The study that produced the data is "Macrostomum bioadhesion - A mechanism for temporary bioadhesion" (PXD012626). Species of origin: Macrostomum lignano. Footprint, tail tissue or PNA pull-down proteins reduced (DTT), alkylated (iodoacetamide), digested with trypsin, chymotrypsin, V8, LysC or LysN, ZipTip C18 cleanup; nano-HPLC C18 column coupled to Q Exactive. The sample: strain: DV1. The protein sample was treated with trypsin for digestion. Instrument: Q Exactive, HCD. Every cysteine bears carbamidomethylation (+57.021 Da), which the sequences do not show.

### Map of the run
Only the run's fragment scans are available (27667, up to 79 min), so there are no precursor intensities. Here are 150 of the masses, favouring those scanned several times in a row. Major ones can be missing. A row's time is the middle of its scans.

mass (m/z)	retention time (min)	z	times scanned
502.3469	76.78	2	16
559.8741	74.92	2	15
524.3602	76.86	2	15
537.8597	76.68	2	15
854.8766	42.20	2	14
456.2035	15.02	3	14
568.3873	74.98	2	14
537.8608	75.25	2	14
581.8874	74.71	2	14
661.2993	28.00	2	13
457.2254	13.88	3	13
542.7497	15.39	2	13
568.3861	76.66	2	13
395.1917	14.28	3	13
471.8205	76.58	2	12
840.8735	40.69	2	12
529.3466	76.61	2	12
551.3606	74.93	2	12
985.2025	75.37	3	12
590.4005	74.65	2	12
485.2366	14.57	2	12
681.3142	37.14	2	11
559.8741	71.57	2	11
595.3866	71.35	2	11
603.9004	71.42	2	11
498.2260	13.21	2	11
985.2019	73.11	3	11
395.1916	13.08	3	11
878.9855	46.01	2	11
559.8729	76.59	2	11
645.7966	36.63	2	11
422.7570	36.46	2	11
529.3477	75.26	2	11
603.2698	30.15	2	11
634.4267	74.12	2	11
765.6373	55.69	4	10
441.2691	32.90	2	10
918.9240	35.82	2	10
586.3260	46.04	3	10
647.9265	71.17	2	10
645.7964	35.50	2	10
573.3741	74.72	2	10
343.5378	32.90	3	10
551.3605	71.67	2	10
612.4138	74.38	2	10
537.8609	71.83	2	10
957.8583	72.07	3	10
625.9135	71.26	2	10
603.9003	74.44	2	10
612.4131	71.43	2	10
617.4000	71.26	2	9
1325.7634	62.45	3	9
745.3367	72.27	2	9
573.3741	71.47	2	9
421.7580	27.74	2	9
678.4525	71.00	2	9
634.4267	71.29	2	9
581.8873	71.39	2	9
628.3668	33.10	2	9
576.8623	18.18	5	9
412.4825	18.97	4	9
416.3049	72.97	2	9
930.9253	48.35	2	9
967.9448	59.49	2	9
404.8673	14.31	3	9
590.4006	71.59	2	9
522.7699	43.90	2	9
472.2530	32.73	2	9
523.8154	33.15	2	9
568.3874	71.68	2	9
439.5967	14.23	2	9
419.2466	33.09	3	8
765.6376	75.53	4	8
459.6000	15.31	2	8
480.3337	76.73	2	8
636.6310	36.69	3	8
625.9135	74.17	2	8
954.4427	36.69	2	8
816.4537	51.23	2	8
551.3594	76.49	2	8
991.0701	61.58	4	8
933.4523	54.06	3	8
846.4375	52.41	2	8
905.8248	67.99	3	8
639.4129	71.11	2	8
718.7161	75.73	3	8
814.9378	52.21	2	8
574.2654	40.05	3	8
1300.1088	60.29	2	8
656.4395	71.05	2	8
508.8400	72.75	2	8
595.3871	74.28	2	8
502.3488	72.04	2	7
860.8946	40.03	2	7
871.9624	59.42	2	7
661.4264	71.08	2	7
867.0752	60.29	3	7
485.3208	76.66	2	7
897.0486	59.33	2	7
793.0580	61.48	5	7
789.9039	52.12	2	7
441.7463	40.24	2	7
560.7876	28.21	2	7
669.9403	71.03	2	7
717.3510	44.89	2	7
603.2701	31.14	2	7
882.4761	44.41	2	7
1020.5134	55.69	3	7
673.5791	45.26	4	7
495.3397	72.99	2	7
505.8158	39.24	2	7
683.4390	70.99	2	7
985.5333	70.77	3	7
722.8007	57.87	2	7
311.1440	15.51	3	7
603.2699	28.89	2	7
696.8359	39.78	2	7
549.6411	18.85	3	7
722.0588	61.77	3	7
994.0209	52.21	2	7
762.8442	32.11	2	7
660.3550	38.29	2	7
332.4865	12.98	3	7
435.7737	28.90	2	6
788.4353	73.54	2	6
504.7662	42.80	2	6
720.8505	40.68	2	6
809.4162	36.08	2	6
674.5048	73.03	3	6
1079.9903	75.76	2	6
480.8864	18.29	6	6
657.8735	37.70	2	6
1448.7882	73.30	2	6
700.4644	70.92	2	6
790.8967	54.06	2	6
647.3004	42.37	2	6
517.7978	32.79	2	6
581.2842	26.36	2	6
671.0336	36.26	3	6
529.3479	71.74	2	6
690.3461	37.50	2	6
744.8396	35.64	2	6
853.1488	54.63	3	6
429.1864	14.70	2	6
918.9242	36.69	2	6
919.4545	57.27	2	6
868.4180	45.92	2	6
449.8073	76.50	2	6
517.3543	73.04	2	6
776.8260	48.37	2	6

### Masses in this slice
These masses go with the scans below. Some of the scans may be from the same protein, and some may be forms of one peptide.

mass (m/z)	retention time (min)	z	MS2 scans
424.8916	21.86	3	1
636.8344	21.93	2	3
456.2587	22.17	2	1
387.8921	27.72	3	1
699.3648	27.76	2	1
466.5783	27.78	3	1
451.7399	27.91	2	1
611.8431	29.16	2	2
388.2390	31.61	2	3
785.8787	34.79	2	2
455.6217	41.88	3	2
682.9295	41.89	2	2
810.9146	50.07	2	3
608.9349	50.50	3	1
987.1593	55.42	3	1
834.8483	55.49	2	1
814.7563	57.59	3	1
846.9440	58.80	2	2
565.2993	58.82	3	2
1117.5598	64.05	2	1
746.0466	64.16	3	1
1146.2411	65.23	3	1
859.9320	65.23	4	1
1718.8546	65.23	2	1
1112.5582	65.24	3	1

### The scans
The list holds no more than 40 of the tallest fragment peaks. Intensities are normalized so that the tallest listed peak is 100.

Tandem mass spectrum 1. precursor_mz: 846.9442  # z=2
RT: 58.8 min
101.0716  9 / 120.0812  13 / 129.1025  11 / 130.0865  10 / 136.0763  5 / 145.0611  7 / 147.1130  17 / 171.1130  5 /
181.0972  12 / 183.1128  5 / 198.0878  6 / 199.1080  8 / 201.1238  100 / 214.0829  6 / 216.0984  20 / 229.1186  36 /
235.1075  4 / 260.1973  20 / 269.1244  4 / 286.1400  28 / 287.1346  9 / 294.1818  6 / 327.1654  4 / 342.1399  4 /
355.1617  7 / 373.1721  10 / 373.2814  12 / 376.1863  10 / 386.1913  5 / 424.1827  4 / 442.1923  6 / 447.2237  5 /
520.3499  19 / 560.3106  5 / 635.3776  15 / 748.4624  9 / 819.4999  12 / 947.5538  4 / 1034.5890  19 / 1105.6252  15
Putative peptide: DLGSSQASQALDFLLK 0.99
Source protein: Uncharacterized protein (BOX15_Mlig011213g1, A0A267F9R6)
Matched peaks: a(2) = 201.1238 | b(2) = 229.1186 | b(3) = 286.1400 | internal SQ = 216.0984 | y(2) = 260.1973 | y(9) = 1034.5890 | y(4) = 520.3499 | y(1) = 147.1130 | y(10) = 1105.6252 | y(5) = 635.3776 | imm(F) = 120.0812 | y(3) = 373.2814 | y(7) = 819.4999 | y(1)-H2O = 129.1025 | b(4) = 373.1721 | y(1)-NH3 = 130.0865 | internal LDF = 376.1863 | internal SQA = 287.1346 | y(6) = 748.4624 | imm(Q) = 101.0716 | b(4)-H2O = 355.1617 | internal GS = 145.0611 | b(5)-H2O = 442.1923 | internal SQ-H2O = 198.0878 | internal LG = 171.1130 | internal ALDF = 447.2237 | internal SQA-H2O = 269.1244 | y(8) = 947.5538

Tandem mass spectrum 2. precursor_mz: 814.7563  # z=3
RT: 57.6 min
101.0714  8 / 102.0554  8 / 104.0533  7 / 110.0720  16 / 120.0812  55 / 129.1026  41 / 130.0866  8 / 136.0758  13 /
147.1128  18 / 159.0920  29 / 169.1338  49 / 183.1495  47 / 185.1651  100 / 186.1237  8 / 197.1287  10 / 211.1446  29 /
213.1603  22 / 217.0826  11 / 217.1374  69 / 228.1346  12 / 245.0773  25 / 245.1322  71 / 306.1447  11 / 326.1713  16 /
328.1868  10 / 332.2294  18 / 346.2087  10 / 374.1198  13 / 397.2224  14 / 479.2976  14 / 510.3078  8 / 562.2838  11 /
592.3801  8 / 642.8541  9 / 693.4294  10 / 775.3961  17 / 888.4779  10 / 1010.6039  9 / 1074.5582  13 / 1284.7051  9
Putative peptide: unassigned

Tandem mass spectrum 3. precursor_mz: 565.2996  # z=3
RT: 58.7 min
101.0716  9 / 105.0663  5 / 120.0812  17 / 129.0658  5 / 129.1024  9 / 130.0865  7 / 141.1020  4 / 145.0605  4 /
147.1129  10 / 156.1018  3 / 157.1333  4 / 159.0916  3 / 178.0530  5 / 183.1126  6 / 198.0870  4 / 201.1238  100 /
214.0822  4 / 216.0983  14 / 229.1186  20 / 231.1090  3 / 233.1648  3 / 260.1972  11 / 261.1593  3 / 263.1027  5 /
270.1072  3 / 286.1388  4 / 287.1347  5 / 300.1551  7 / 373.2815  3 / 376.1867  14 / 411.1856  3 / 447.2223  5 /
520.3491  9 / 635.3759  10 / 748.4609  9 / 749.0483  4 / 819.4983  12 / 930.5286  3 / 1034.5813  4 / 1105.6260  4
Putative peptide: DLGSSQASQALDFLLK at M+1 0.99
Source protein: Uncharacterized protein (BOX15_Mlig011213g1, A0A267F9R6)
Matched peaks: a(2) = 201.1238 | b(2) = 229.1186 | imm(F) = 120.0812 | internal LDF = 376.1867 | internal SQ = 216.0983 | y(7) = 819.4983 | y(2) = 260.1972 | y(1) = 147.1129 | y(5) = 635.3759 | y(6) = 748.4609 | imm(Q) = 101.0716 | y(4) = 520.3491 | y(1)-H2O = 129.1024 | internal ALD = 300.1551 | y(1)-NH3 = 130.0865 | internal SQA = 287.1347 | internal DF = 263.1027 | internal ALDF = 447.2223 | y(10) = 1105.6260 | internal SQ-H2O = 198.0870 | internal GS = 145.0605 | b(3) = 286.1388 | y(9) = 1034.5813 | internal FL = 261.1593 | y(3) = 373.2815 | y(8)-NH3 = 930.5286 | internal FL-CO = 233.1648

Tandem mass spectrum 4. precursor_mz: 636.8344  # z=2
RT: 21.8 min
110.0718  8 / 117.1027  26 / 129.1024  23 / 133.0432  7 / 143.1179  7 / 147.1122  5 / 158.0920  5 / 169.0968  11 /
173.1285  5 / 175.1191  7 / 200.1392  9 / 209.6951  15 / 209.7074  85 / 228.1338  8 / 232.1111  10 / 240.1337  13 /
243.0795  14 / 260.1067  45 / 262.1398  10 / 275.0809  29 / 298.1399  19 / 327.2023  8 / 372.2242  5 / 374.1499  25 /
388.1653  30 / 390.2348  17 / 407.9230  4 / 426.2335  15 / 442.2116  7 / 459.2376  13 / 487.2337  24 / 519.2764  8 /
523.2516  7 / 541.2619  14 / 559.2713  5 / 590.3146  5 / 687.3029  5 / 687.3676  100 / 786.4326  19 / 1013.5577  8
Putative peptide: VCNLVPAEKDK 0.99
Source protein: Pulmonary surfactant-associated protein B (BOX15_Mlig011638g1, A0A267FH96)
Matched peaks: y(6) = 687.3676 | b(2) = 260.1067 | internal CNL = 388.1653 | internal CN = 275.0809 | b(3) = 374.1499 | b(4) = 487.2337 | y(1)-H2O = 129.1024 | y(7) = 786.4326 | internal PAE = 298.1399 | y(3) = 390.2348 | internal PAEK = 426.2335 | internal PAEKD = 541.2619 | a(4) = 459.2376 | internal PA = 169.0968 | a(2) = 232.1111 | y(2) = 262.1398 | internal NL-CO = 200.1392 | y(4) = 519.2764 | y(9) = 1013.5577 | internal NL = 228.1338 | internal NLV = 327.2023 | imm(C(cam)) = 133.0432 | y(5) = 590.3146 | y(1) = 147.1122 | y(3)-H2O = 372.2242

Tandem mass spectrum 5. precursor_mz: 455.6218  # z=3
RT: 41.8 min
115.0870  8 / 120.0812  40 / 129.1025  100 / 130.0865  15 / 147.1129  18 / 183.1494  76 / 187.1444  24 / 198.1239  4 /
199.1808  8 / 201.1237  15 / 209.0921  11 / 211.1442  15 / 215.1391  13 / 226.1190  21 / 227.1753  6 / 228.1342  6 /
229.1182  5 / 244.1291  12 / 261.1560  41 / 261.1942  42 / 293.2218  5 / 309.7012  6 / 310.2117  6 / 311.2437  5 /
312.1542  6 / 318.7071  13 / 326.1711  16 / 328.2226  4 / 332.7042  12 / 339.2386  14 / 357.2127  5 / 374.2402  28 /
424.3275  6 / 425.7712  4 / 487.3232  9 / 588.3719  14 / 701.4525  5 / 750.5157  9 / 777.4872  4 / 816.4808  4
Putative peptide: PIKPIDLTLLNK 0.99
Source protein: Thioredoxin domain-containing protein (BOX15_Mlig001154g2, A0A267GMQ5)
Matched peaks: y(1)-H2O = 129.1025 | a(2) = 183.1494 | y(2) = 261.1560 | y(3) = 374.2402 | internal LT-CO = 187.1444 | y(1) = 147.1129 | internal PID = 326.1711 | internal ID-CO = 201.1237 | y(1)-NH3 = 130.0865 | b(2) = 211.1442 | y(5) = 588.3719 | b(3) = 339.2386 | internal LT = 215.1391 | b(6)²⁺ = 332.7042 | y(2)-NH3 = 244.1291 | y(4) = 487.3232 | internal LL-CO = 199.1808 | internal LN = 228.1342 | internal LTL-H2O = 310.2117 | internal LL = 227.1753 | a(3) = 311.2437 | internal ID = 229.1182 | y(3)-NH3 = 357.2127 | y(6) = 701.4525 | b(7) = 777.4872 | internal LTL = 328.2226 | y(7) = 816.4808

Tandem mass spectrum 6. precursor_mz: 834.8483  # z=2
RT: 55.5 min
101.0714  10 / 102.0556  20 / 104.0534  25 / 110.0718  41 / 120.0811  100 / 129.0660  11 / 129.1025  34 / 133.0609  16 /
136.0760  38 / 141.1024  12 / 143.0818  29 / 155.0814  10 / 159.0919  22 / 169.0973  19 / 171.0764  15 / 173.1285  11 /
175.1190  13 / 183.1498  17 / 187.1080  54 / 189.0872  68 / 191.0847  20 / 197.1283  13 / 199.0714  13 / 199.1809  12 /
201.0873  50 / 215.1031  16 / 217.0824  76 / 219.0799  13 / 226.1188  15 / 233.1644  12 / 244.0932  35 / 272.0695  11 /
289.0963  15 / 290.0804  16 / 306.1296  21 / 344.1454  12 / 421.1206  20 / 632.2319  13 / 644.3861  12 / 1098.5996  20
Putative peptide: DVECQVCEMLVSEA 0.70; else other 0.30
Source protein: Pulmonary surfactant-associated protein B (BOX15_Mlig011638g1, A0A267FH96), if the peptide is right
Matched peaks: a(2) = 187.1080 | y(2)-H2O = 201.0873 | imm(M) = 104.0534 | y(3) = 306.1296 | imm(E) = 102.0556 | b(2) = 215.1031 | b(5) = 632.2319 | b(3) = 344.1454 | imm(Q) = 101.0714

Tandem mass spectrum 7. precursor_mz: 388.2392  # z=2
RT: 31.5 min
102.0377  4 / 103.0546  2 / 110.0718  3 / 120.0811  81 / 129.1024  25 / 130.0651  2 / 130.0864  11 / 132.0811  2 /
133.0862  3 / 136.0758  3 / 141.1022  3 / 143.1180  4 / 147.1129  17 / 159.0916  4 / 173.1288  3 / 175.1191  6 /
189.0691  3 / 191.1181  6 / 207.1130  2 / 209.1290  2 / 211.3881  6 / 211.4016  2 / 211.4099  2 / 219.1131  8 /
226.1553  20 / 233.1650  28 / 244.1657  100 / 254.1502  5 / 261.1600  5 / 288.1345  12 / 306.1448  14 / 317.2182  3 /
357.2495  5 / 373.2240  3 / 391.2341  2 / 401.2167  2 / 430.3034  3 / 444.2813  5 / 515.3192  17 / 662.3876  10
Putative peptide: IFASLPK 0.99
Source protein: Actin-interacting protein 1 (BOX15_Mlig006413g1, A0A267GUK4)
Matched peaks: y(2) = 244.1657 | imm(F) = 120.0811 | a(2) = 233.1650 | y(1)-H2O = 129.1024 | y(2)-H2O = 226.1553 | y(5) = 515.3192 | y(1) = 147.1129 | internal FAS = 306.1448 | internal FAS-H2O = 288.1345 | y(1)-NH3 = 130.0864 | y(6) = 662.3876 | internal FA = 219.1131 | internal FA-CO = 191.1181 | y(3) = 357.2495 | b(2) = 261.1600 | y(4) = 444.2813 | b(4)-H2O = 401.2167

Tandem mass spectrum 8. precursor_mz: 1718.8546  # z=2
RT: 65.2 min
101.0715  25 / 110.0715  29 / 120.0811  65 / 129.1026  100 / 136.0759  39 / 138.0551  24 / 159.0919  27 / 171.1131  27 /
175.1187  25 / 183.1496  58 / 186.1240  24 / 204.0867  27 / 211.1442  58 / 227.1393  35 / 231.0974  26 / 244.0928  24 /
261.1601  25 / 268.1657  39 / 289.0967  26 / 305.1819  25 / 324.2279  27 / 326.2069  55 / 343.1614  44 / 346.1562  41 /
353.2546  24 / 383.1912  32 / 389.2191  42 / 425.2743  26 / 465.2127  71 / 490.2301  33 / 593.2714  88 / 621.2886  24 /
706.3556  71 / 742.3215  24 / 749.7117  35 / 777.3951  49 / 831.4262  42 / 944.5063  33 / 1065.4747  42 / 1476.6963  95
Putative peptide: AVTEYGPIIFQLLASELDPNTVCQALGACGKT 0.90
Source protein: Pulmonary surfactant-associated protein B (BOX15_Mlig011638g1, A0A267FH96)
Matched peaks: y(14) = 1476.6963 | y(6) = 593.2714 | y(4) = 465.2127 | y(7) = 706.3556 | imm(F) = 120.0811 | internal PI-CO = 183.1496 | internal PI = 211.1442 | y(8) = 777.3951 | internal IFQ = 389.2191 | y(10) = 1065.4747 | b(8) = 831.4262 | internal CGK = 346.1562 | imm(Y) = 136.0759 | internal GPI = 268.1657 | b(9) = 944.5063 | b(4)-H2O = 383.1912 | internal PII = 324.2279 | b(2) = 171.1131 | internal TE = 231.0974 | internal CQ = 289.0967 | internal IF = 261.1601 | y(3) = 305.1819 | imm(Q) = 101.0715 | internal GK = 186.1240 | b(6) = 621.2886

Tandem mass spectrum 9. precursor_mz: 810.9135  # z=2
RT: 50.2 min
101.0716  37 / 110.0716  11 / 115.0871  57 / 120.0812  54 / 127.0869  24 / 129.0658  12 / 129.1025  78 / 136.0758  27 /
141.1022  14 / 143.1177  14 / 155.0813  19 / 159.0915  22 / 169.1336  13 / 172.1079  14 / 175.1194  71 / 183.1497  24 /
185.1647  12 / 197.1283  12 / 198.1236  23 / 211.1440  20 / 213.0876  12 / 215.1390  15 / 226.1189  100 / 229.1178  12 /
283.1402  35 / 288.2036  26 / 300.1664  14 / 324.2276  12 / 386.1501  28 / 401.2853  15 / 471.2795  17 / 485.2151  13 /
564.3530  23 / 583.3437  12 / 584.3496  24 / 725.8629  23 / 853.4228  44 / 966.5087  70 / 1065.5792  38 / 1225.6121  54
Putative peptide: IGPQCVLCEYIIR 0.99
Source protein: Pulmonary surfactant-associated protein B (BOX15_Mlig011638g1, A0A267FH96)
Matched peaks: y(1) = 175.1194 | y(7) = 966.5087 | y(9) = 1225.6121 | y(6) = 853.4228 | y(8) = 1065.5792 | imm(Q) = 101.0716 | internal GPQ = 283.1402 | internal PQC = 386.1501 | imm(Y) = 136.0758 | y(2) = 288.2036 | y(11)²⁺ = 725.8629 | y(4) = 564.3530 | y(3) = 401.2853 | a(2) = 143.1177 | internal PQCV = 485.2151

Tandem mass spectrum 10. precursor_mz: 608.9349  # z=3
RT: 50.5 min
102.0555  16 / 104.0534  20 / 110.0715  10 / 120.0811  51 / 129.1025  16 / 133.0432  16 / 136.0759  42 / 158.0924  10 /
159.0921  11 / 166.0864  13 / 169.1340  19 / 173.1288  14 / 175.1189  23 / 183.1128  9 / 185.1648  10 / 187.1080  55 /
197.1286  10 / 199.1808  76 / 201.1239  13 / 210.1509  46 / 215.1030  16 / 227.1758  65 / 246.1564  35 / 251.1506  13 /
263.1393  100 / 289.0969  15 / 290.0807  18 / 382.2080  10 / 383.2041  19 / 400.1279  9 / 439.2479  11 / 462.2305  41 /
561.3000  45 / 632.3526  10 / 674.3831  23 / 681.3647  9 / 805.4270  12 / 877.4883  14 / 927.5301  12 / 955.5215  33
Putative peptide: DVECQVCEMLVSEAR 0.99
Source protein: Pulmonary surfactant-associated protein B (BOX15_Mlig011638g1, A0A267FH96)
Matched peaks: a(2) = 187.1080 | y(5) = 561.3000 | y(4) = 462.2305 | y(2) = 246.1564 | y(1) = 175.1189 | y(6) = 674.3831 | imm(M) = 104.0534 | b(2) = 215.1030 | imm(C(cam)) = 133.0432 | imm(E) = 102.0555 | y(7) = 805.4270 | y(1)-NH3 = 158.0924

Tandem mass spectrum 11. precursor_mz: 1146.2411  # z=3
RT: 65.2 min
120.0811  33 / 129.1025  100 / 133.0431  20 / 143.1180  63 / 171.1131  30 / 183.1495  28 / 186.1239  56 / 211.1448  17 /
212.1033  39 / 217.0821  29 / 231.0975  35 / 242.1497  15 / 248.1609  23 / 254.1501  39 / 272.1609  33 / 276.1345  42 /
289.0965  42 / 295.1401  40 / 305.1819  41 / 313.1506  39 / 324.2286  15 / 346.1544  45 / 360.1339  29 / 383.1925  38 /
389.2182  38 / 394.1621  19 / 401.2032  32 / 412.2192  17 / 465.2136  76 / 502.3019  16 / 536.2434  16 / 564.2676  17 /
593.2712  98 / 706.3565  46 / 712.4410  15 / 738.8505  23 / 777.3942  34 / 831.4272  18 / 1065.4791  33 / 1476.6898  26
Same neutral mass as scan 8, in a different charge state and at about the same time. Recurring here: that scan's b(8), y(3), y(4), y(6), y(7), y(8), y(10) and y(14).
Putative peptide: AVTEYGPIIFQLLASELDPNTVCQALGACGKT 0.90
Source protein: Pulmonary surfactant-associated protein B (BOX15_Mlig011638g1, A0A267FH96)
Matched peaks: y(6) = 593.2712 | y(4) = 465.2136 | a(2) = 143.1180 | internal GK = 186.1239 | y(7) = 706.3565 | internal CGK = 346.1544 | internal FQ = 276.1345 | internal CQ = 289.0965 | y(3) = 305.1819 | internal PNT-H2O = 295.1401 | internal PNT = 313.1506 | b(3)-H2O = 254.1501 | internal PN = 212.1033 | b(4)-H2O = 383.1925 | internal IFQ = 389.2182 | internal TE = 231.0975 | y(8) = 777.3942 | imm(F) = 120.0811 | y(10) = 1065.4791 | b(3) = 272.1609 | b(4) = 401.2032 | b(2) = 171.1131 | internal SE = 217.0821 | internal CQA = 360.1339 | internal PI-CO = 183.1495 | y(14) = 1476.6898 | y(2) = 248.1609 | y(14)²⁺ = 738.8505 | imm(C(cam)) = 133.0431 | internal TEY = 394.1621 | b(8) = 831.4272 | internal PI = 211.1448 | internal PNTV = 412.2192 | b(5) = 564.2676 | internal IIFQ = 502.3019 | internal PIIFQL = 712.4410 | internal QL = 242.1497 | internal PII = 324.2286

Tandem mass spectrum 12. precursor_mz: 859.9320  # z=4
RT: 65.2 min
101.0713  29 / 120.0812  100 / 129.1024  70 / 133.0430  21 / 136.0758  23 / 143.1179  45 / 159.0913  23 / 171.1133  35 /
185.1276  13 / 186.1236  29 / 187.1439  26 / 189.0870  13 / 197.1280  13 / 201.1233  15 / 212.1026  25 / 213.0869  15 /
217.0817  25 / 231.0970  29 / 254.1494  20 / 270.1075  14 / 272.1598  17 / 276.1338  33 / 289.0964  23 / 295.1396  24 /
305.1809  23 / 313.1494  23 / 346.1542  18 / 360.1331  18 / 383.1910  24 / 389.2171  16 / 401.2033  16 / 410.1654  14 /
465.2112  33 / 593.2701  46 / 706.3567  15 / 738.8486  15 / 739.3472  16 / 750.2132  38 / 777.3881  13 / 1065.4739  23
Same neutral mass as scan 11, at another charge and at about the same time. Shared peaks include scan 11's b(4), y(3), y(4), y(6), y(7), y(8), y(10) and y(14)²⁺.
Putative peptide: AVTEYGPIIFQLLASELDPNTVCQALGACGKT 0.90
Source protein: Pulmonary surfactant-associated protein B (BOX15_Mlig011638g1, A0A267FH96)
Matched peaks: imm(F) = 120.0812 | y(6) = 593.2701 | a(2) = 143.1179 | b(2) = 171.1133 | y(4) = 465.2112 | internal FQ = 276.1338 | imm(Q) = 101.0713 | internal TE = 231.0970 | internal GK = 186.1236 | internal PN = 212.1026 | internal SE = 217.0817 | b(4)-H2O = 383.1910 | internal PNT-H2O = 295.1396 | y(3) = 305.1809 | imm(Y) = 136.0758 | internal PNT = 313.1494 | internal CQ = 289.0964 | y(10) = 1065.4739 | imm(C(cam)) = 133.0430 | b(3)-H2O = 254.1494 | internal CGK = 346.1542 | internal CQA = 360.1331 | b(3) = 272.1598 | internal IFQ = 389.2171 | y(14)²⁺ 13C = 739.3472 | b(4) = 401.2033 | y(7) = 706.3567 | y(14)²⁺ = 738.8486 | internal VT = 201.1233 | internal DP = 213.0869 | internal LA = 185.1276 | internal SE-CO = 189.0870 | y(8) = 777.3881

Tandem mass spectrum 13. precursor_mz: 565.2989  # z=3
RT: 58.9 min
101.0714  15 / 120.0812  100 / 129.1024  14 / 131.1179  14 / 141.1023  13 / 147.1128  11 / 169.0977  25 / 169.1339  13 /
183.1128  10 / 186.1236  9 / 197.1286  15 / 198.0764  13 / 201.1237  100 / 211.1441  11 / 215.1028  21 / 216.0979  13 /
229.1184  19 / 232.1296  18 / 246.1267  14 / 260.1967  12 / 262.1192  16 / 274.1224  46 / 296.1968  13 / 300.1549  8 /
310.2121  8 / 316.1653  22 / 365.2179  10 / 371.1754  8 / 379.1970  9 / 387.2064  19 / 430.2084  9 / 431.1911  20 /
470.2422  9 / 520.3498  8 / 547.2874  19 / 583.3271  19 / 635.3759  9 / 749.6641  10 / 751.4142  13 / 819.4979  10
Putative peptide: DLGSSQASQALDFLLK at M+1 0.90
Source protein: Uncharacterized protein (BOX15_Mlig011213g1, A0A267F9R6)
Matched peaks: a(2) = 201.1237 | imm(F) = 120.0812 | b(2) = 229.1184 | imm(Q) = 101.0714 | y(1)-H2O = 129.1024 | y(2) = 260.1967 | y(1) = 147.1128 | y(7) = 819.4979 | y(5) = 635.3759 | y(4) = 520.3498 | internal ALD = 300.1549

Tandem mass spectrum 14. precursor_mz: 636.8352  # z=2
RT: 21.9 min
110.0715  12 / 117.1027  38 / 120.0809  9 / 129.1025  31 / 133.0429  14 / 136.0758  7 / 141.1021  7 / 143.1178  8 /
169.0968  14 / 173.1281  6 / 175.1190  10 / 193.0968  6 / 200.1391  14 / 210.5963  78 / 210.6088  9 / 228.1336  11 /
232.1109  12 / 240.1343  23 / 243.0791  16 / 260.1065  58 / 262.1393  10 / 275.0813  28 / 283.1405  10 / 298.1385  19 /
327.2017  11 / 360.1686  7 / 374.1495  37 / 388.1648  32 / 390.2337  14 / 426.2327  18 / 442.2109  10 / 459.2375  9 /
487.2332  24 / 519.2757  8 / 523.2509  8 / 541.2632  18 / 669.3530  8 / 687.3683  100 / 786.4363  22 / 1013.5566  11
The same precursor as scan 4 and at about the same time. Recurring here: scan 4's b(3), b(4), y(2), y(3), y(4), y(6), y(7) and y(9).
Putative peptide: VCNLVPAEKDK 0.99
Source protein: Pulmonary surfactant-associated protein B (BOX15_Mlig011638g1, A0A267FH96)
Matched peaks: y(6) = 687.3683 | b(2) = 260.1065 | b(3) = 374.1495 | internal CNL = 388.1648 | y(1)-H2O = 129.1025 | b(4) = 487.2332 | y(7) = 786.4363 | internal PAE = 298.1385 | internal PAEK = 426.2327 | internal PAEKD = 541.2632 | y(3) = 390.2337 | imm(C(cam)) = 133.0429 | a(2) = 232.1109 | internal NLV = 327.2017 | y(9) = 1013.5566 | y(2) = 262.1393 | a(4) = 459.2375 | y(4) = 519.2757 | y(6)-H2O = 669.3530

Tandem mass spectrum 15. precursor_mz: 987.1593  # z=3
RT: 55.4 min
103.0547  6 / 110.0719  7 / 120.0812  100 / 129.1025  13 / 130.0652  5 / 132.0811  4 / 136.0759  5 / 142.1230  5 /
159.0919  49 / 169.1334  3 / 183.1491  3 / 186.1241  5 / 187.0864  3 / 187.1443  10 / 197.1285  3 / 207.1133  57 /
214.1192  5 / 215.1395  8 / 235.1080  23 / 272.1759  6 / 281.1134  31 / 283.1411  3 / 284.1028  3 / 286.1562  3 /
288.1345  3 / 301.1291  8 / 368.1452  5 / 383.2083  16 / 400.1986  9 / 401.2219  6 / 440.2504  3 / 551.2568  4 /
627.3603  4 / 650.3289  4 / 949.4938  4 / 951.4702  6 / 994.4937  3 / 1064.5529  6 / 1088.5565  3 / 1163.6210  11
Putative peptide: LTWIDANHLVSTGQDSNIKVWNVSFD 0.90
Source protein: Actin-interacting protein 1 (BOX15_Mlig006413g1, A0A267GUK4)
Matched peaks: imm(F) = 120.0812 | internal SF-CO = 207.1133 | imm(W) = 159.0919 | y(2) = 281.1134 | internal SF = 235.1080 | b(3)-H2O = 383.2083 | b(10) = 1163.6210 | a(2) = 187.1443 | internal VWN = 400.1986 | internal WN = 301.1291 | b(2) = 215.1395 | imm(H) = 110.0719 | b(9) = 1064.5529 | b(8) = 951.4702 | b(3) = 401.2219 | y(3) = 368.1452 | internal NV = 214.1192 | internal NV-CO = 186.1241 | internal VW = 286.1562 | internal TW = 288.1345 | y(8) = 994.4937 | b(20)-NH3²⁺ = 1088.5565 | b(2)-H2O = 197.1285

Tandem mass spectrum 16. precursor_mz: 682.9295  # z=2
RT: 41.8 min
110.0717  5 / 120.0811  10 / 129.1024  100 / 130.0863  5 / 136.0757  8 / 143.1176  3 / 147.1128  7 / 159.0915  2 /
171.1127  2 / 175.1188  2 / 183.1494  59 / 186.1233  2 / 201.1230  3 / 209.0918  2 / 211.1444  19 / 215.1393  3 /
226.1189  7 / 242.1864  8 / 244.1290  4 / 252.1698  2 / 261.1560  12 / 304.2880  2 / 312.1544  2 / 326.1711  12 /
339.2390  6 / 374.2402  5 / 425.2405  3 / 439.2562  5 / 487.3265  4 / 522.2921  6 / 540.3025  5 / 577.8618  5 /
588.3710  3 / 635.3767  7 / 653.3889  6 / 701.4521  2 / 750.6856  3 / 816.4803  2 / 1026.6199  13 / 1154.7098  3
The same neutral mass as scan 5, in a different charge state and at about the same time. Shared peaks include that scan's b(3), y(1), y(2), y(3), y(4), y(5), y(6) and y(7).
Putative peptide: PIKPIDLTLLNK 0.99
Source protein: Thioredoxin domain-containing protein (BOX15_Mlig001154g2, A0A267GMQ5)
Matched peaks: y(1)-H2O = 129.1024 | a(2) = 183.1494 | b(2) = 211.1444 | y(9) = 1026.6199 | y(2) = 261.1560 | internal PID = 326.1711 | internal IK = 242.1864 | y(1) = 147.1128 | b(3) = 339.2390 | internal PIDLTL = 653.3889 | y(3) = 374.2402 | y(1)-NH3 = 130.0863 | internal PIDL = 439.2562 | y(10)²⁺ = 577.8618 | internal PIDLT = 540.3025 | y(2)-NH3 = 244.1290 | y(4) = 487.3265 | y(5) = 588.3710 | internal LT = 215.1393 | y(10) = 1154.7098 | y(6) = 701.4521 | y(7) = 816.4803

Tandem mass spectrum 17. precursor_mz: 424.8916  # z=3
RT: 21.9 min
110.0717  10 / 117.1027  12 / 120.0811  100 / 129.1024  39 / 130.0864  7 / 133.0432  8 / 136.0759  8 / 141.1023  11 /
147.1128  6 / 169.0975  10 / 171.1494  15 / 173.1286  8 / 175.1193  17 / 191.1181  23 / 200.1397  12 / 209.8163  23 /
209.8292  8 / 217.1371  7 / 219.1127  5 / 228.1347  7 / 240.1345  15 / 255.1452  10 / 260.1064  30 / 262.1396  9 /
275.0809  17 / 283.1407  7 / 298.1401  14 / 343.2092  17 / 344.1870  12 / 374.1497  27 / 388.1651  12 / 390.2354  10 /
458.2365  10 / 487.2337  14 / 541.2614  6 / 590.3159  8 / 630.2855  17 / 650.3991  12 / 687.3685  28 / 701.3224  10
Same neutral mass as scan 4, in a different charge state and at about the same time. Shared peaks include that scan's b(2), b(3), b(4), y(1), y(2), y(3), y(5) and y(6).
Putative peptide: VCNLVPAEKDK 0.99
Source protein: Pulmonary surfactant-associated protein B (BOX15_Mlig011638g1, A0A267FH96)
Matched peaks: y(1)-H2O = 129.1024 | b(2) = 260.1064 | y(6) = 687.3685 | b(3) = 374.1497 | internal PAE = 298.1401 | b(4) = 487.2337 | y(6)²⁺ = 344.1870 | internal CNL = 388.1651 | y(3) = 390.2354 | y(2) = 262.1396 | y(5) = 590.3159 | imm(C(cam)) = 133.0432 | y(1)-NH3 = 130.0864 | internal PAEKD = 541.2614 | y(1) = 147.1128

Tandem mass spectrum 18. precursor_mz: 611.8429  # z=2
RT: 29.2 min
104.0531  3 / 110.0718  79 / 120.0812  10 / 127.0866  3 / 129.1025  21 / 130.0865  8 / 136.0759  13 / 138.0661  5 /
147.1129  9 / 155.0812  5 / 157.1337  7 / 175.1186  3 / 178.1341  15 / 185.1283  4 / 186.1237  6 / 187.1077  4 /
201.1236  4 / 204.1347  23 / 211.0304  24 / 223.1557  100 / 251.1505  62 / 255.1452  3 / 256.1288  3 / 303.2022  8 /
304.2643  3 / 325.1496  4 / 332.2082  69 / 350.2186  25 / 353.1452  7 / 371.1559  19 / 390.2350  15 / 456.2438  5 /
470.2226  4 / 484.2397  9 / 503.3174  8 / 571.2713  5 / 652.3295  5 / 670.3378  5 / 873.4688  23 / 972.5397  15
Putative peptide: HIVPGTDISVGK 0.99
Source protein: Otopetrin-2 (A0A1I8JCB4)
Matched peaks: a(2) = 223.1557 | imm(H) = 110.0718 | b(3)-H2O = 332.2082 | b(2) = 251.1505 | b(3) = 350.2186 | y(9) = 873.4688 | y(2) = 204.1347 | y(1)-H2O = 129.1025 | internal PGTD = 371.1559 | y(10) = 972.5397 | y(4) = 390.2350 | internal PGTDI = 484.2397 | y(1) = 147.1129 | y(1)-NH3 = 130.0865 | y(5) = 503.3174 | y(3) = 303.2022 | y(2)-H2O = 186.1237 | internal PGTDIS = 571.2713 | internal PG = 155.0812 | y(2)-NH3 = 187.1077 | internal IS = 201.1236 | internal PGT = 256.1288 | internal PG-CO = 127.0866

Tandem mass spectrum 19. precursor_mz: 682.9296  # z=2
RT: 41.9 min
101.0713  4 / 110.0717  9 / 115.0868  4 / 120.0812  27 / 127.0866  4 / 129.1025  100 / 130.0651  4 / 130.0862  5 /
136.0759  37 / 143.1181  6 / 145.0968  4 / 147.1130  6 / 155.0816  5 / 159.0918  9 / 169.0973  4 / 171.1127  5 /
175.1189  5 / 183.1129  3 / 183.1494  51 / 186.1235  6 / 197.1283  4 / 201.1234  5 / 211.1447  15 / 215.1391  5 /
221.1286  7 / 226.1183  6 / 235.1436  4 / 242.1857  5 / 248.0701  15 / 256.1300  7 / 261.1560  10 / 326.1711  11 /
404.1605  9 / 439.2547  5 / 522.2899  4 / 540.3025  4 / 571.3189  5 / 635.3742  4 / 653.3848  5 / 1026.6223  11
The same precursor as scan 16 and at about the same time. The peaks in common include that scan's b(2), y(1), y(2) and y(9).
Putative peptide: PIKPIDLTLLNK 0.65; else other 0.35
Source protein: Thioredoxin domain-containing protein (BOX15_Mlig001154g2, A0A267GMQ5), if the peptide is right
Matched peaks: y(1)-H2O = 129.1025 | a(2) = 183.1494 | b(2) = 211.1447 | y(9) = 1026.6223 | internal PID = 326.1711 | y(2) = 261.1560 | y(1) = 147.1130 | y(1)-NH3 = 130.0862 | internal PIDL = 439.2547 | internal PIDLTL = 653.3848 | internal PIDLT = 540.3025

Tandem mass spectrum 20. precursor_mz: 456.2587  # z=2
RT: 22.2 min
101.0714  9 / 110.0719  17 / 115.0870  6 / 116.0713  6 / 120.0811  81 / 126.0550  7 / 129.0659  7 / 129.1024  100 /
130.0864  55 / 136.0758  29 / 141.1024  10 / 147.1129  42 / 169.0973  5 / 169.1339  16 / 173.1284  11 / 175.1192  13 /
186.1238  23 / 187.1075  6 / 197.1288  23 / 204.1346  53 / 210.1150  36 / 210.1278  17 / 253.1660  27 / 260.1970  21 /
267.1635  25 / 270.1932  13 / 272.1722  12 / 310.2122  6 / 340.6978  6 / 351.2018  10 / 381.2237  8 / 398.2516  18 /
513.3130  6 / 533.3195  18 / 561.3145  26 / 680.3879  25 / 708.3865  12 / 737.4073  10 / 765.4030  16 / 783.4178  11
Putative peptide: IRQYFGK 0.99
Source protein: Otopetrin-2 (A0A1I8JCB4)
Matched peaks: y(1)-H2O = 129.1024 | imm(F) = 120.0811 | y(1)-NH3 = 130.0864 | y(2) = 204.1346 | y(1) = 147.1129 | imm(Y) = 136.0758 | b(2)-NH3 = 253.1660 | b(4) = 561.3145 | a(5) = 680.3879 | y(2)-H2O = 186.1238 | a(4) = 533.3195 | b(3) = 398.2516 | b(6) = 765.4030 | b(2) = 270.1932 | b(5) = 708.3865 | a(6) = 737.4073 | y(3) = 351.2018 | imm(Q) = 101.0714 | b(3)-NH3 = 381.2237 | y(2)-NH3 = 187.1075

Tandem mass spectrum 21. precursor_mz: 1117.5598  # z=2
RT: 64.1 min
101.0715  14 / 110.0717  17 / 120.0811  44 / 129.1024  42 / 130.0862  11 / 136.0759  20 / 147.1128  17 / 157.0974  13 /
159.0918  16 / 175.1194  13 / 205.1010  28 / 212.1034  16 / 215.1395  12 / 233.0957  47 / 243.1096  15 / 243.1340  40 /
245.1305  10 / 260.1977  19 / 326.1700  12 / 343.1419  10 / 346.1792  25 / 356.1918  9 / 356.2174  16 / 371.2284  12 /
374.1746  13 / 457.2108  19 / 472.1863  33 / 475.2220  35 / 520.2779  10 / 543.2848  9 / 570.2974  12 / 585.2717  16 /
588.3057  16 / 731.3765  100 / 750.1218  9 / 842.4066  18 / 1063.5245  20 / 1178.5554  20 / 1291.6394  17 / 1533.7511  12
Putative peptide: TMLELLNQLDGFQPNMEIK 0.99
Source protein: AAA domain-containing protein (A0A1I8GPP2)
Matched peaks: y(6) = 731.3765 | b(2) = 233.0957 | imm(F) = 120.0811 | y(1)-H2O = 129.1024 | internal LE = 243.1340 | b(4) = 475.2220 | internal PNME = 472.1863 | a(2) = 205.1010 | b(3) = 346.1792 | y(10) = 1178.5554 | y(9) = 1063.5245 | b(4)-H2O = 457.2108 | y(2) = 260.1977 | y(7)-NH3 = 842.4066 | y(11) = 1291.6394 | y(1) = 147.1128 | internal PNMEI = 585.2717 | internal LEL = 356.2174 | b(5) = 588.3057 | internal PN = 212.1034 | internal NQ = 243.1096 | imm(Q) = 101.0715 | internal MLE = 374.1746 | y(13) = 1533.7511 | internal LE-CO = 215.1395 | y(3)-H2O = 371.2284 | b(5)-H2O = 570.2974 | y(1)-NH3 = 130.0862 | internal PNM = 343.1419 | internal ML = 245.1305 | y(4) = 520.2779 | internal LNQ = 356.1918

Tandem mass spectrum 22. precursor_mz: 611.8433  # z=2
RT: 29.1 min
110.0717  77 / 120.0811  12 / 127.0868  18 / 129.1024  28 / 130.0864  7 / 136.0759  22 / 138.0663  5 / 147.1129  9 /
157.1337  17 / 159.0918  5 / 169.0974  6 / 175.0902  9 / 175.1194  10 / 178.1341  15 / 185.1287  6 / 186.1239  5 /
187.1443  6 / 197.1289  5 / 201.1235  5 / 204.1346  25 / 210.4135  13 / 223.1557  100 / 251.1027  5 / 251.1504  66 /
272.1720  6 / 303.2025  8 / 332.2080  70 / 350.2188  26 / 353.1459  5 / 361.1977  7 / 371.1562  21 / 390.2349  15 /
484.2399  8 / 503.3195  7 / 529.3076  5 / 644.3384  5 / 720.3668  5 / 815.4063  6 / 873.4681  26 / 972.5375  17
Same precursor as scan 18 and at about the same time. Shared peaks include that scan's b(3), y(1), y(2), y(3), y(4), y(5), y(9) and y(10).
Putative peptide: HIVPGTDISVGK 0.99
Source protein: Otopetrin-2 (A0A1I8JCB4)
Matched peaks: a(2) = 223.1557 | imm(H) = 110.0717 | b(3)-H2O = 332.2080 | b(2) = 251.1504 | y(1)-H2O = 129.1024 | y(9) = 873.4681 | b(3) = 350.2188 | y(2) = 204.1346 | internal PGTD = 371.1562 | y(10) = 972.5375 | y(4) = 390.2349 | y(1) = 147.1129 | internal PGTDI = 484.2399 | y(3) = 303.2025 | y(1)-NH3 = 130.0864 | y(5) = 503.3195 | y(2)-H2O = 186.1239 | b(7) = 720.3668 | internal VP = 197.1289 | internal IS = 201.1235

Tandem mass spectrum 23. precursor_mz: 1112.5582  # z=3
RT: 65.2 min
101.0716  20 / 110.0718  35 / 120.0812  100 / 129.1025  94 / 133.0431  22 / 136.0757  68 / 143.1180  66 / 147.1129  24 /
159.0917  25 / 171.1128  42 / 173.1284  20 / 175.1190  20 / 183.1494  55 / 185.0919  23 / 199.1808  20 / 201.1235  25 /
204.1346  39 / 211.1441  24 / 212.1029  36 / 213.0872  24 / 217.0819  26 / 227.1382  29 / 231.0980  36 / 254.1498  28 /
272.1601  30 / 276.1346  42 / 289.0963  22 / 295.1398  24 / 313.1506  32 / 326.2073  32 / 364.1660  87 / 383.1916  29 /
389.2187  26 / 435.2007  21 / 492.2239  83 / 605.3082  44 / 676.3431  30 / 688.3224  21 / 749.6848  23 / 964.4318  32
Relative to scan 8, this peptide measures about 101.04 Da lighter. The peaks in common include scan 8's b(2). Moved by the same mass: scan 8's y(3) to 204.1346 (y(2) here), y(4) to 364.1660 (y(3) here), y(6) to 492.2239 (y(5) here), y(7) to 605.3082 (y(6) here), y(8) to 676.3431 (y(7) here).
Putative peptide: AVTEYGPIIFQLLASELDPNTVCQALGACGK 0.90
Source protein: Pulmonary surfactant-associated protein B (BOX15_Mlig011638g1, A0A267FH96)
Matched peaks: imm(F) = 120.0812 | y(1)-H2O = 129.1025 | y(3) = 364.1660 | y(5) = 492.2239 | imm(Y) = 136.0757 | a(2) = 143.1180 | internal PI-CO = 183.1494 | y(6) = 605.3082 | internal FQ = 276.1346 | b(2) = 171.1128 | y(2) = 204.1346 | internal TE = 231.0980 | internal PN = 212.1029 | internal PNT = 313.1506 | y(9) = 964.4318 | b(3) = 272.1601 | y(7) = 676.3431 | b(4)-H2O = 383.1916 | b(3)-H2O = 254.1498 | internal SE = 217.0819 | internal IFQ = 389.2187 | internal VT = 201.1235 | internal PI = 211.1441 | y(1) = 147.1129 | internal PNT-H2O = 295.1398 | internal DP = 213.0872 | internal DP-CO = 185.0919 | internal CQ = 289.0963 | imm(C(cam)) = 133.0431 | y(4) = 435.2007 | y(13)²⁺ = 688.3224 | imm(Q) = 101.0716 | internal VT-CO = 173.1284

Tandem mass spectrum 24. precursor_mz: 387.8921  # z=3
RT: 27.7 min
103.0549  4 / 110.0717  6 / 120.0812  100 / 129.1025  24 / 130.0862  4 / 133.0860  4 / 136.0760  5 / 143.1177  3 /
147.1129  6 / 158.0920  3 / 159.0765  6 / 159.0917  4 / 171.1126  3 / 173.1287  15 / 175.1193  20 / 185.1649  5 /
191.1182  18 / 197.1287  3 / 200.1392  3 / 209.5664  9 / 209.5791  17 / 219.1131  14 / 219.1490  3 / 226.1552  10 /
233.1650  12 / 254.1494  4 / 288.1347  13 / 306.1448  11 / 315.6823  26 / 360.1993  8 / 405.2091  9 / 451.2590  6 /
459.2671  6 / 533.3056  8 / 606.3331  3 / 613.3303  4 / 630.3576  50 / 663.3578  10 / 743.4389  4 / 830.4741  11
Against scan 7, this peptide measures about 386.19 Da heavier. Shifted by that mass: that scan's y(1) to 533.3056 (y(4) here), y(2) to 630.3576 (y(5) here), y(3) to 743.4389 (y(6) here), y(4) to 830.4741 (y(7) here).
Putative peptide: IFASLPKTER 0.99
Source protein: Actin-interacting protein 1 (BOX15_Mlig006413g1, A0A267GUK4)
Matched peaks: imm(F) = 120.0812 | y(5) = 630.3576 | y(5)²⁺ = 315.6823 | y(1) = 175.1193 | internal FA-CO = 191.1182 | internal FA = 219.1131 | internal FAS-H2O = 288.1347 | a(2) = 233.1650 | internal FAS = 306.1448 | y(7) = 830.4741 | internal PK = 226.1552 | y(3) = 405.2091 | y(4) = 533.3056 | y(8)²⁺ = 451.2590 | internal AS = 159.0765 | y(5)-NH3 = 613.3303 | y(6) = 743.4389 | y(1)-NH3 = 158.0920
Apparently also in the isolation window: IGFVGAGR/2 at m/z 388.72, with b(2) = 171.1126 | y(4) = 360.1993 | y(5) = 459.2671 | y(6) = 606.3331 | y(7) = 663.3578

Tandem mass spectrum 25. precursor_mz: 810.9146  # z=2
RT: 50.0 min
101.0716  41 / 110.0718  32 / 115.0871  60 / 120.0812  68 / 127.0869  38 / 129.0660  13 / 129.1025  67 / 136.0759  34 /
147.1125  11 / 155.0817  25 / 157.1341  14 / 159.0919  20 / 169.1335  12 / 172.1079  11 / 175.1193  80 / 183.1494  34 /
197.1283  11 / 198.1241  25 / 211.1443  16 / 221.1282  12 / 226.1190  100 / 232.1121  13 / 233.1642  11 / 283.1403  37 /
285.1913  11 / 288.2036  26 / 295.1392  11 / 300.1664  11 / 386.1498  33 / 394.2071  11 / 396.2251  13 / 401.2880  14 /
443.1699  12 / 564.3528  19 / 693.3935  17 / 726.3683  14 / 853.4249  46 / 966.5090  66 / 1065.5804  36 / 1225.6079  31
Same precursor as scan 9 and at about the same time. Shared peaks include that scan's y(1), y(2), y(3), y(4), y(6), y(7), y(8) and y(9).
Putative peptide: IGPQCVLCEYIIR 0.99
Source protein: Pulmonary surfactant-associated protein B (BOX15_Mlig011638g1, A0A267FH96)
Matched peaks: y(1) = 175.1193 | y(7) = 966.5090 | y(6) = 853.4249 | imm(Q) = 101.0716 | internal GPQ = 283.1403 | y(8) = 1065.5804 | imm(Y) = 136.0759 | internal PQC = 386.1498 | y(9) = 1225.6079 | y(2) = 288.2036 | y(4) = 564.3528 | y(5) = 693.3935 | y(3) = 401.2880 | b(4) = 396.2251 | internal GPQC = 443.1699

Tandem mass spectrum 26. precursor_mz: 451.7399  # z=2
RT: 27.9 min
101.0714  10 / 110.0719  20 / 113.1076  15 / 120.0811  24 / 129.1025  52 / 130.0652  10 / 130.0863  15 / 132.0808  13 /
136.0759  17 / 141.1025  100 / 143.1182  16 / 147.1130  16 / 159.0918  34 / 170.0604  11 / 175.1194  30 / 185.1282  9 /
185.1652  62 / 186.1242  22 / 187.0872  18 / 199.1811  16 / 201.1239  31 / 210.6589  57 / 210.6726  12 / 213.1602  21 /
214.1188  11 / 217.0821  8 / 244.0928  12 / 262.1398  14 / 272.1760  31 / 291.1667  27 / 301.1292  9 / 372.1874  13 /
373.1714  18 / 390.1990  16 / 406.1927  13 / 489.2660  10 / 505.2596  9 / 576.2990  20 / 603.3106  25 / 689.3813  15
Putative peptide: LWNVQDK 0.95
Source protein: Actin-interacting protein 1 (BOX15_Mlig006413g1, A0A267GUK4)
Matched peaks: y(1)-H2O = 129.1025 | imm(W) = 159.0918 | a(2) = 272.1760 | y(5) = 603.3106 | y(3)-NH3 = 373.1714 | y(3) = 390.1990 | y(1) = 147.1130 | y(1)-NH3 = 130.0863 | y(2) = 262.1398 | y(3)-H2O = 372.1874 | y(4) = 489.2660 | imm(Q) = 101.0714

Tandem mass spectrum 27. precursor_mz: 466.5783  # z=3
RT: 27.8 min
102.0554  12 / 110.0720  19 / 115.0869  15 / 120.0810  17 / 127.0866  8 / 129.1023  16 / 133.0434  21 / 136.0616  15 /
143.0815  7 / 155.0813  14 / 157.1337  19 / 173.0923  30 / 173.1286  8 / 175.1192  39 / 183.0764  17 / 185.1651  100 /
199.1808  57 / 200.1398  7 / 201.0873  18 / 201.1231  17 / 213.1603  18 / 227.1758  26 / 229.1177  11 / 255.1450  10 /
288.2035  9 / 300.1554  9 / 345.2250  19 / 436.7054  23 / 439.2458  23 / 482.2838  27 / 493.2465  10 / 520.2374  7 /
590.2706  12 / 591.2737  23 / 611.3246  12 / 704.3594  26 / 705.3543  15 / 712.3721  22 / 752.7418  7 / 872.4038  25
Putative peptide: LVEALCTEHGIR 0.99
Source protein: Uncharacterized protein (BOX15_Mlig011213g1, A0A267F9R6)
Matched peaks: a(2) = 185.1651 | y(1) = 175.1192 | internal EA-CO = 173.0923 | y(4) = 482.2838 | y(7) = 872.4038 | y(7)²⁺ = 436.7054 | y(6) = 712.3721 | imm(C(cam)) = 133.0434 | y(3) = 345.2250 | imm(H) = 110.0720 | b(2) = 213.1603 | internal EA = 201.0873 | internal EA-H2O = 183.0764 | internal VE-CO = 201.1231 | imm(E) = 102.0554 | y(5) = 611.3246 | internal VE = 229.1177 | y(8)²⁺ = 493.2465 | y(2) = 288.2035 | internal VEA = 300.1554

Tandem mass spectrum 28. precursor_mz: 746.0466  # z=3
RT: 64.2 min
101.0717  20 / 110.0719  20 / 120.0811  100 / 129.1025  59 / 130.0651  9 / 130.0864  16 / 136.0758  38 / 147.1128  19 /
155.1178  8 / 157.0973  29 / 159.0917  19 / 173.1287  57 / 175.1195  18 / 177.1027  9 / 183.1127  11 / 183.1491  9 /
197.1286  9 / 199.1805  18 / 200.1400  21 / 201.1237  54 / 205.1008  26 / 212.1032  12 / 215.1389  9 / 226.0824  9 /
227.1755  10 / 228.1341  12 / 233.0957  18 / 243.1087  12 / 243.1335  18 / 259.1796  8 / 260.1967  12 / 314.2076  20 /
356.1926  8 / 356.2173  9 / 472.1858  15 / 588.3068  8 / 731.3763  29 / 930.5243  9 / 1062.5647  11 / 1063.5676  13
Putative peptide: TMLELLNQLDGFQPNMEIK at M+2 0.90
Source protein: AAA domain-containing protein (A0A1I8GPP2)
Matched peaks: imm(F) = 120.0811 | y(1)-H2O = 129.1025 | y(6) = 731.3763 | a(2) = 205.1008 | imm(Q) = 101.0717 | y(1) = 147.1128 | b(2) = 233.0957 | y(1)-NH3 = 130.0864 | internal PNME = 472.1858 | y(2) = 260.1967 | internal LEL = 356.2173 | internal LNQ = 356.1926 | b(5) = 588.3068

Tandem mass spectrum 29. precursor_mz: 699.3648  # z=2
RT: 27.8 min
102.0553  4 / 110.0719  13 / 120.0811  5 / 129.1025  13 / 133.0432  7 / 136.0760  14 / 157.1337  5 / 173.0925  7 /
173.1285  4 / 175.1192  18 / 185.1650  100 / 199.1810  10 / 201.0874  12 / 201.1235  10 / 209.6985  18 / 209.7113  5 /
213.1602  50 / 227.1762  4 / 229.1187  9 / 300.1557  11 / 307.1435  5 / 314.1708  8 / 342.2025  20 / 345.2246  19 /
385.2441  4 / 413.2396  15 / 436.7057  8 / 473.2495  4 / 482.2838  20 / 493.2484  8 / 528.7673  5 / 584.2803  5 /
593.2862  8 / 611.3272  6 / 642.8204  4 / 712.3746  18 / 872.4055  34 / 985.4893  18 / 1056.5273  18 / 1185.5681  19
The same neutral mass as scan 27, in a different charge state and at about the same time. The peaks in common include scan 27's y(1), y(3), y(4), y(5), y(6), y(7), y(7)²⁺ and y(8)²⁺.
Putative peptide: LVEALCTEHGIR 0.99
Source protein: Uncharacterized protein (BOX15_Mlig011213g1, A0A267F9R6)
Matched peaks: a(2) = 185.1650 | b(2) = 213.1602 | y(7) = 872.4055 | b(3) = 342.2025 | y(4) = 482.2838 | y(10) = 1185.5681 | y(3) = 345.2246 | y(6) = 712.3746 | y(8) = 985.4893 | y(1) = 175.1192 | y(9) = 1056.5273 | b(4) = 413.2396 | imm(H) = 110.0719 | internal EA = 201.0874 | internal VEA = 300.1557 | internal VE-CO = 201.1235 | internal VE = 229.1187 | y(7)²⁺ = 436.7057 | y(8)²⁺ = 493.2484 | internal EAL = 314.1708 | y(10)²⁺ = 593.2862 | imm(C(cam)) = 133.0432 | internal EA-CO = 173.0925 | y(5) = 611.3272 | y(10)-H2O²⁺ = 584.2803 | y(9)²⁺ = 528.7673 | y(11)²⁺ = 642.8204 | imm(E) = 102.0553 | a(4) = 385.2441

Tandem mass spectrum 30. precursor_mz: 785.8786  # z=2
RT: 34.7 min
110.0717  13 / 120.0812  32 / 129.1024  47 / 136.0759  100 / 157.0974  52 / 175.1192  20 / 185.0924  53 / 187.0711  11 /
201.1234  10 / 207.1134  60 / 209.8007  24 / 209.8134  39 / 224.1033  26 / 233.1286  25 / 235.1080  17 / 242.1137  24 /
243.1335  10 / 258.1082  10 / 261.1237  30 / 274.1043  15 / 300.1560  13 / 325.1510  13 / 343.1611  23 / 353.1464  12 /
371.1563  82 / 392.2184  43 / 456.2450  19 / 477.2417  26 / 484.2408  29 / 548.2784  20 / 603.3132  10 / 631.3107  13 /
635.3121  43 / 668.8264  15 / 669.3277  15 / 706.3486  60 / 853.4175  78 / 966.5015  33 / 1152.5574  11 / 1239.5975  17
Putative peptide: YAPSGELFASAGSTGR 0.99
Source protein: Actin-interacting protein 1 (BOX15_Mlig006413g1, A0A267GUK4)
Matched peaks: imm(Y) = 136.0759 | internal PSGE = 371.1563 | y(9) = 853.4175 | y(8) = 706.3486 | a(2) = 207.1134 | internal PS = 185.0924 | internal PS-CO = 157.0974 | y(7) = 635.3121 | y(10) = 966.5015 | imm(F) = 120.0812 | internal PSGEL = 484.2408 | internal PSG-H2O = 224.1033 | y(5) = 477.2417 | internal PSG = 242.1137 | y(1) = 175.1192 | y(6) = 548.2784 | b(2) = 235.1080 | y(13) = 1239.5975 | internal SGE = 274.1043 | y(14)²⁺ 13C = 669.3277 | y(14)²⁺ = 668.8264 | internal GEL = 300.1560 | internal PSGELF = 631.3107 | y(12) = 1152.5574 | internal GE = 187.0711 | internal EL = 243.1335

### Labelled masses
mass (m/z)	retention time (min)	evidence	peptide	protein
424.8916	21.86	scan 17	VCNLVPAEKDK	Pulmonary surfactant-associated protein B (A0A267FH96)
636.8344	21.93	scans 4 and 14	VCNLVPAEKDK	Pulmonary surfactant-associated protein B (A0A267FH96)
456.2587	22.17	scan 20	IRQYFGK	Otopetrin-2 (A0A1I8JCB4)
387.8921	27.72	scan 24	IFASLPKTER	Actin-interacting protein 1 (A0A267GUK4)
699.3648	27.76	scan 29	LVEALCTEHGIR	Uncharacterized protein (A0A267F9R6)
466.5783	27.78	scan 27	LVEALCTEHGIR	Uncharacterized protein (A0A267F9R6)
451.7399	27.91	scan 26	LWNVQDK	Actin-interacting protein 1 (A0A267GUK4)
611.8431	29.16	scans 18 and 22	HIVPGTDISVGK	Otopetrin-2 (A0A1I8JCB4)
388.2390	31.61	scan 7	IFASLPK	Actin-interacting protein 1 (A0A267GUK4)
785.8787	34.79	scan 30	YAPSGELFASAGSTGR	Actin-interacting protein 1 (A0A267GUK4)
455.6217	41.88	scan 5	PIKPIDLTLLNK	Thioredoxin domain-containing protein (A0A267GMQ5)
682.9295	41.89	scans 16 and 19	PIKPIDLTLLNK	Thioredoxin domain-containing protein (A0A267GMQ5)
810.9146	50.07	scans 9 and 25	IGPQCVLCEYIIR	Pulmonary surfactant-associated protein B (A0A267FH96)
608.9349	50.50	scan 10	DVECQVCEMLVSEAR	Pulmonary surfactant-associated protein B (A0A267FH96)
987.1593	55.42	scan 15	LTWIDANHLVSTGQDSNIKVWNVSFD	Actin-interacting protein 1 (A0A267GUK4)
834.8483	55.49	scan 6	DVECQVCEMLVSEA (uncertain)	Pulmonary surfactant-associated protein B (A0A267FH96), if the peptide is right
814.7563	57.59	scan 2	unknown	-
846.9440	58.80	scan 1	DLGSSQASQALDFLLK	Uncharacterized protein (A0A267F9R6)
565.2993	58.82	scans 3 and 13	DLGSSQASQALDFLLK at M+1	Uncharacterized protein (A0A267F9R6)
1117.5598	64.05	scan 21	TMLELLNQLDGFQPNMEIK	AAA domain-containing protein (A0A1I8GPP2)
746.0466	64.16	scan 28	TMLELLNQLDGFQPNMEIK at M+2	AAA domain-containing protein (A0A1I8GPP2)
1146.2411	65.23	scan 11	AVTEYGPIIFQLLASELDPNTVCQALGACGKT	Pulmonary surfactant-associated protein B (A0A267FH96)
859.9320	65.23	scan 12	AVTEYGPIIFQLLASELDPNTVCQALGACGKT	Pulmonary surfactant-associated protein B (A0A267FH96)
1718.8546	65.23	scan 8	AVTEYGPIIFQLLASELDPNTVCQALGACGKT	Pulmonary surfactant-associated protein B (A0A267FH96)
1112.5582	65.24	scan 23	AVTEYGPIIFQLLASELDPNTVCQALGACGK	Pulmonary surfactant-associated protein B (A0A267FH96)

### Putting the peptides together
- Scans 1, 3, 13, 27 and 29: 2 peptides of Uncharacterized protein (BOX15_Mlig011213g1, A0A267F9R6). These scans cover residues 66-77 and 115-130 of its 134 residues.
- Scans 4, 8, 9, 10, 11, 12, 14, 17, 23 and 25: 5 peptides of Pulmonary surfactant-associated protein B (BOX15_Mlig011638g1, A0A267FH96). These scans cover residues 308-322, 342-352, 356-387 and 398-410 of its 598 residues. Scan 6 may belong here too.
- Scans 7, 15, 24, 26 and 30: 5 peptides of Actin-interacting protein 1 (BOX15_Mlig006413g1, A0A267GUK4). These scans cover residues 7-16, 197-212, 259-265 and 581-606 of its 606 residues.
- Scans 18, 20 and 22: 2 peptides of Otopetrin-2 (A0A1I8JCB4). These scans cover residues 26-37 and 59-65 of its 734 residues.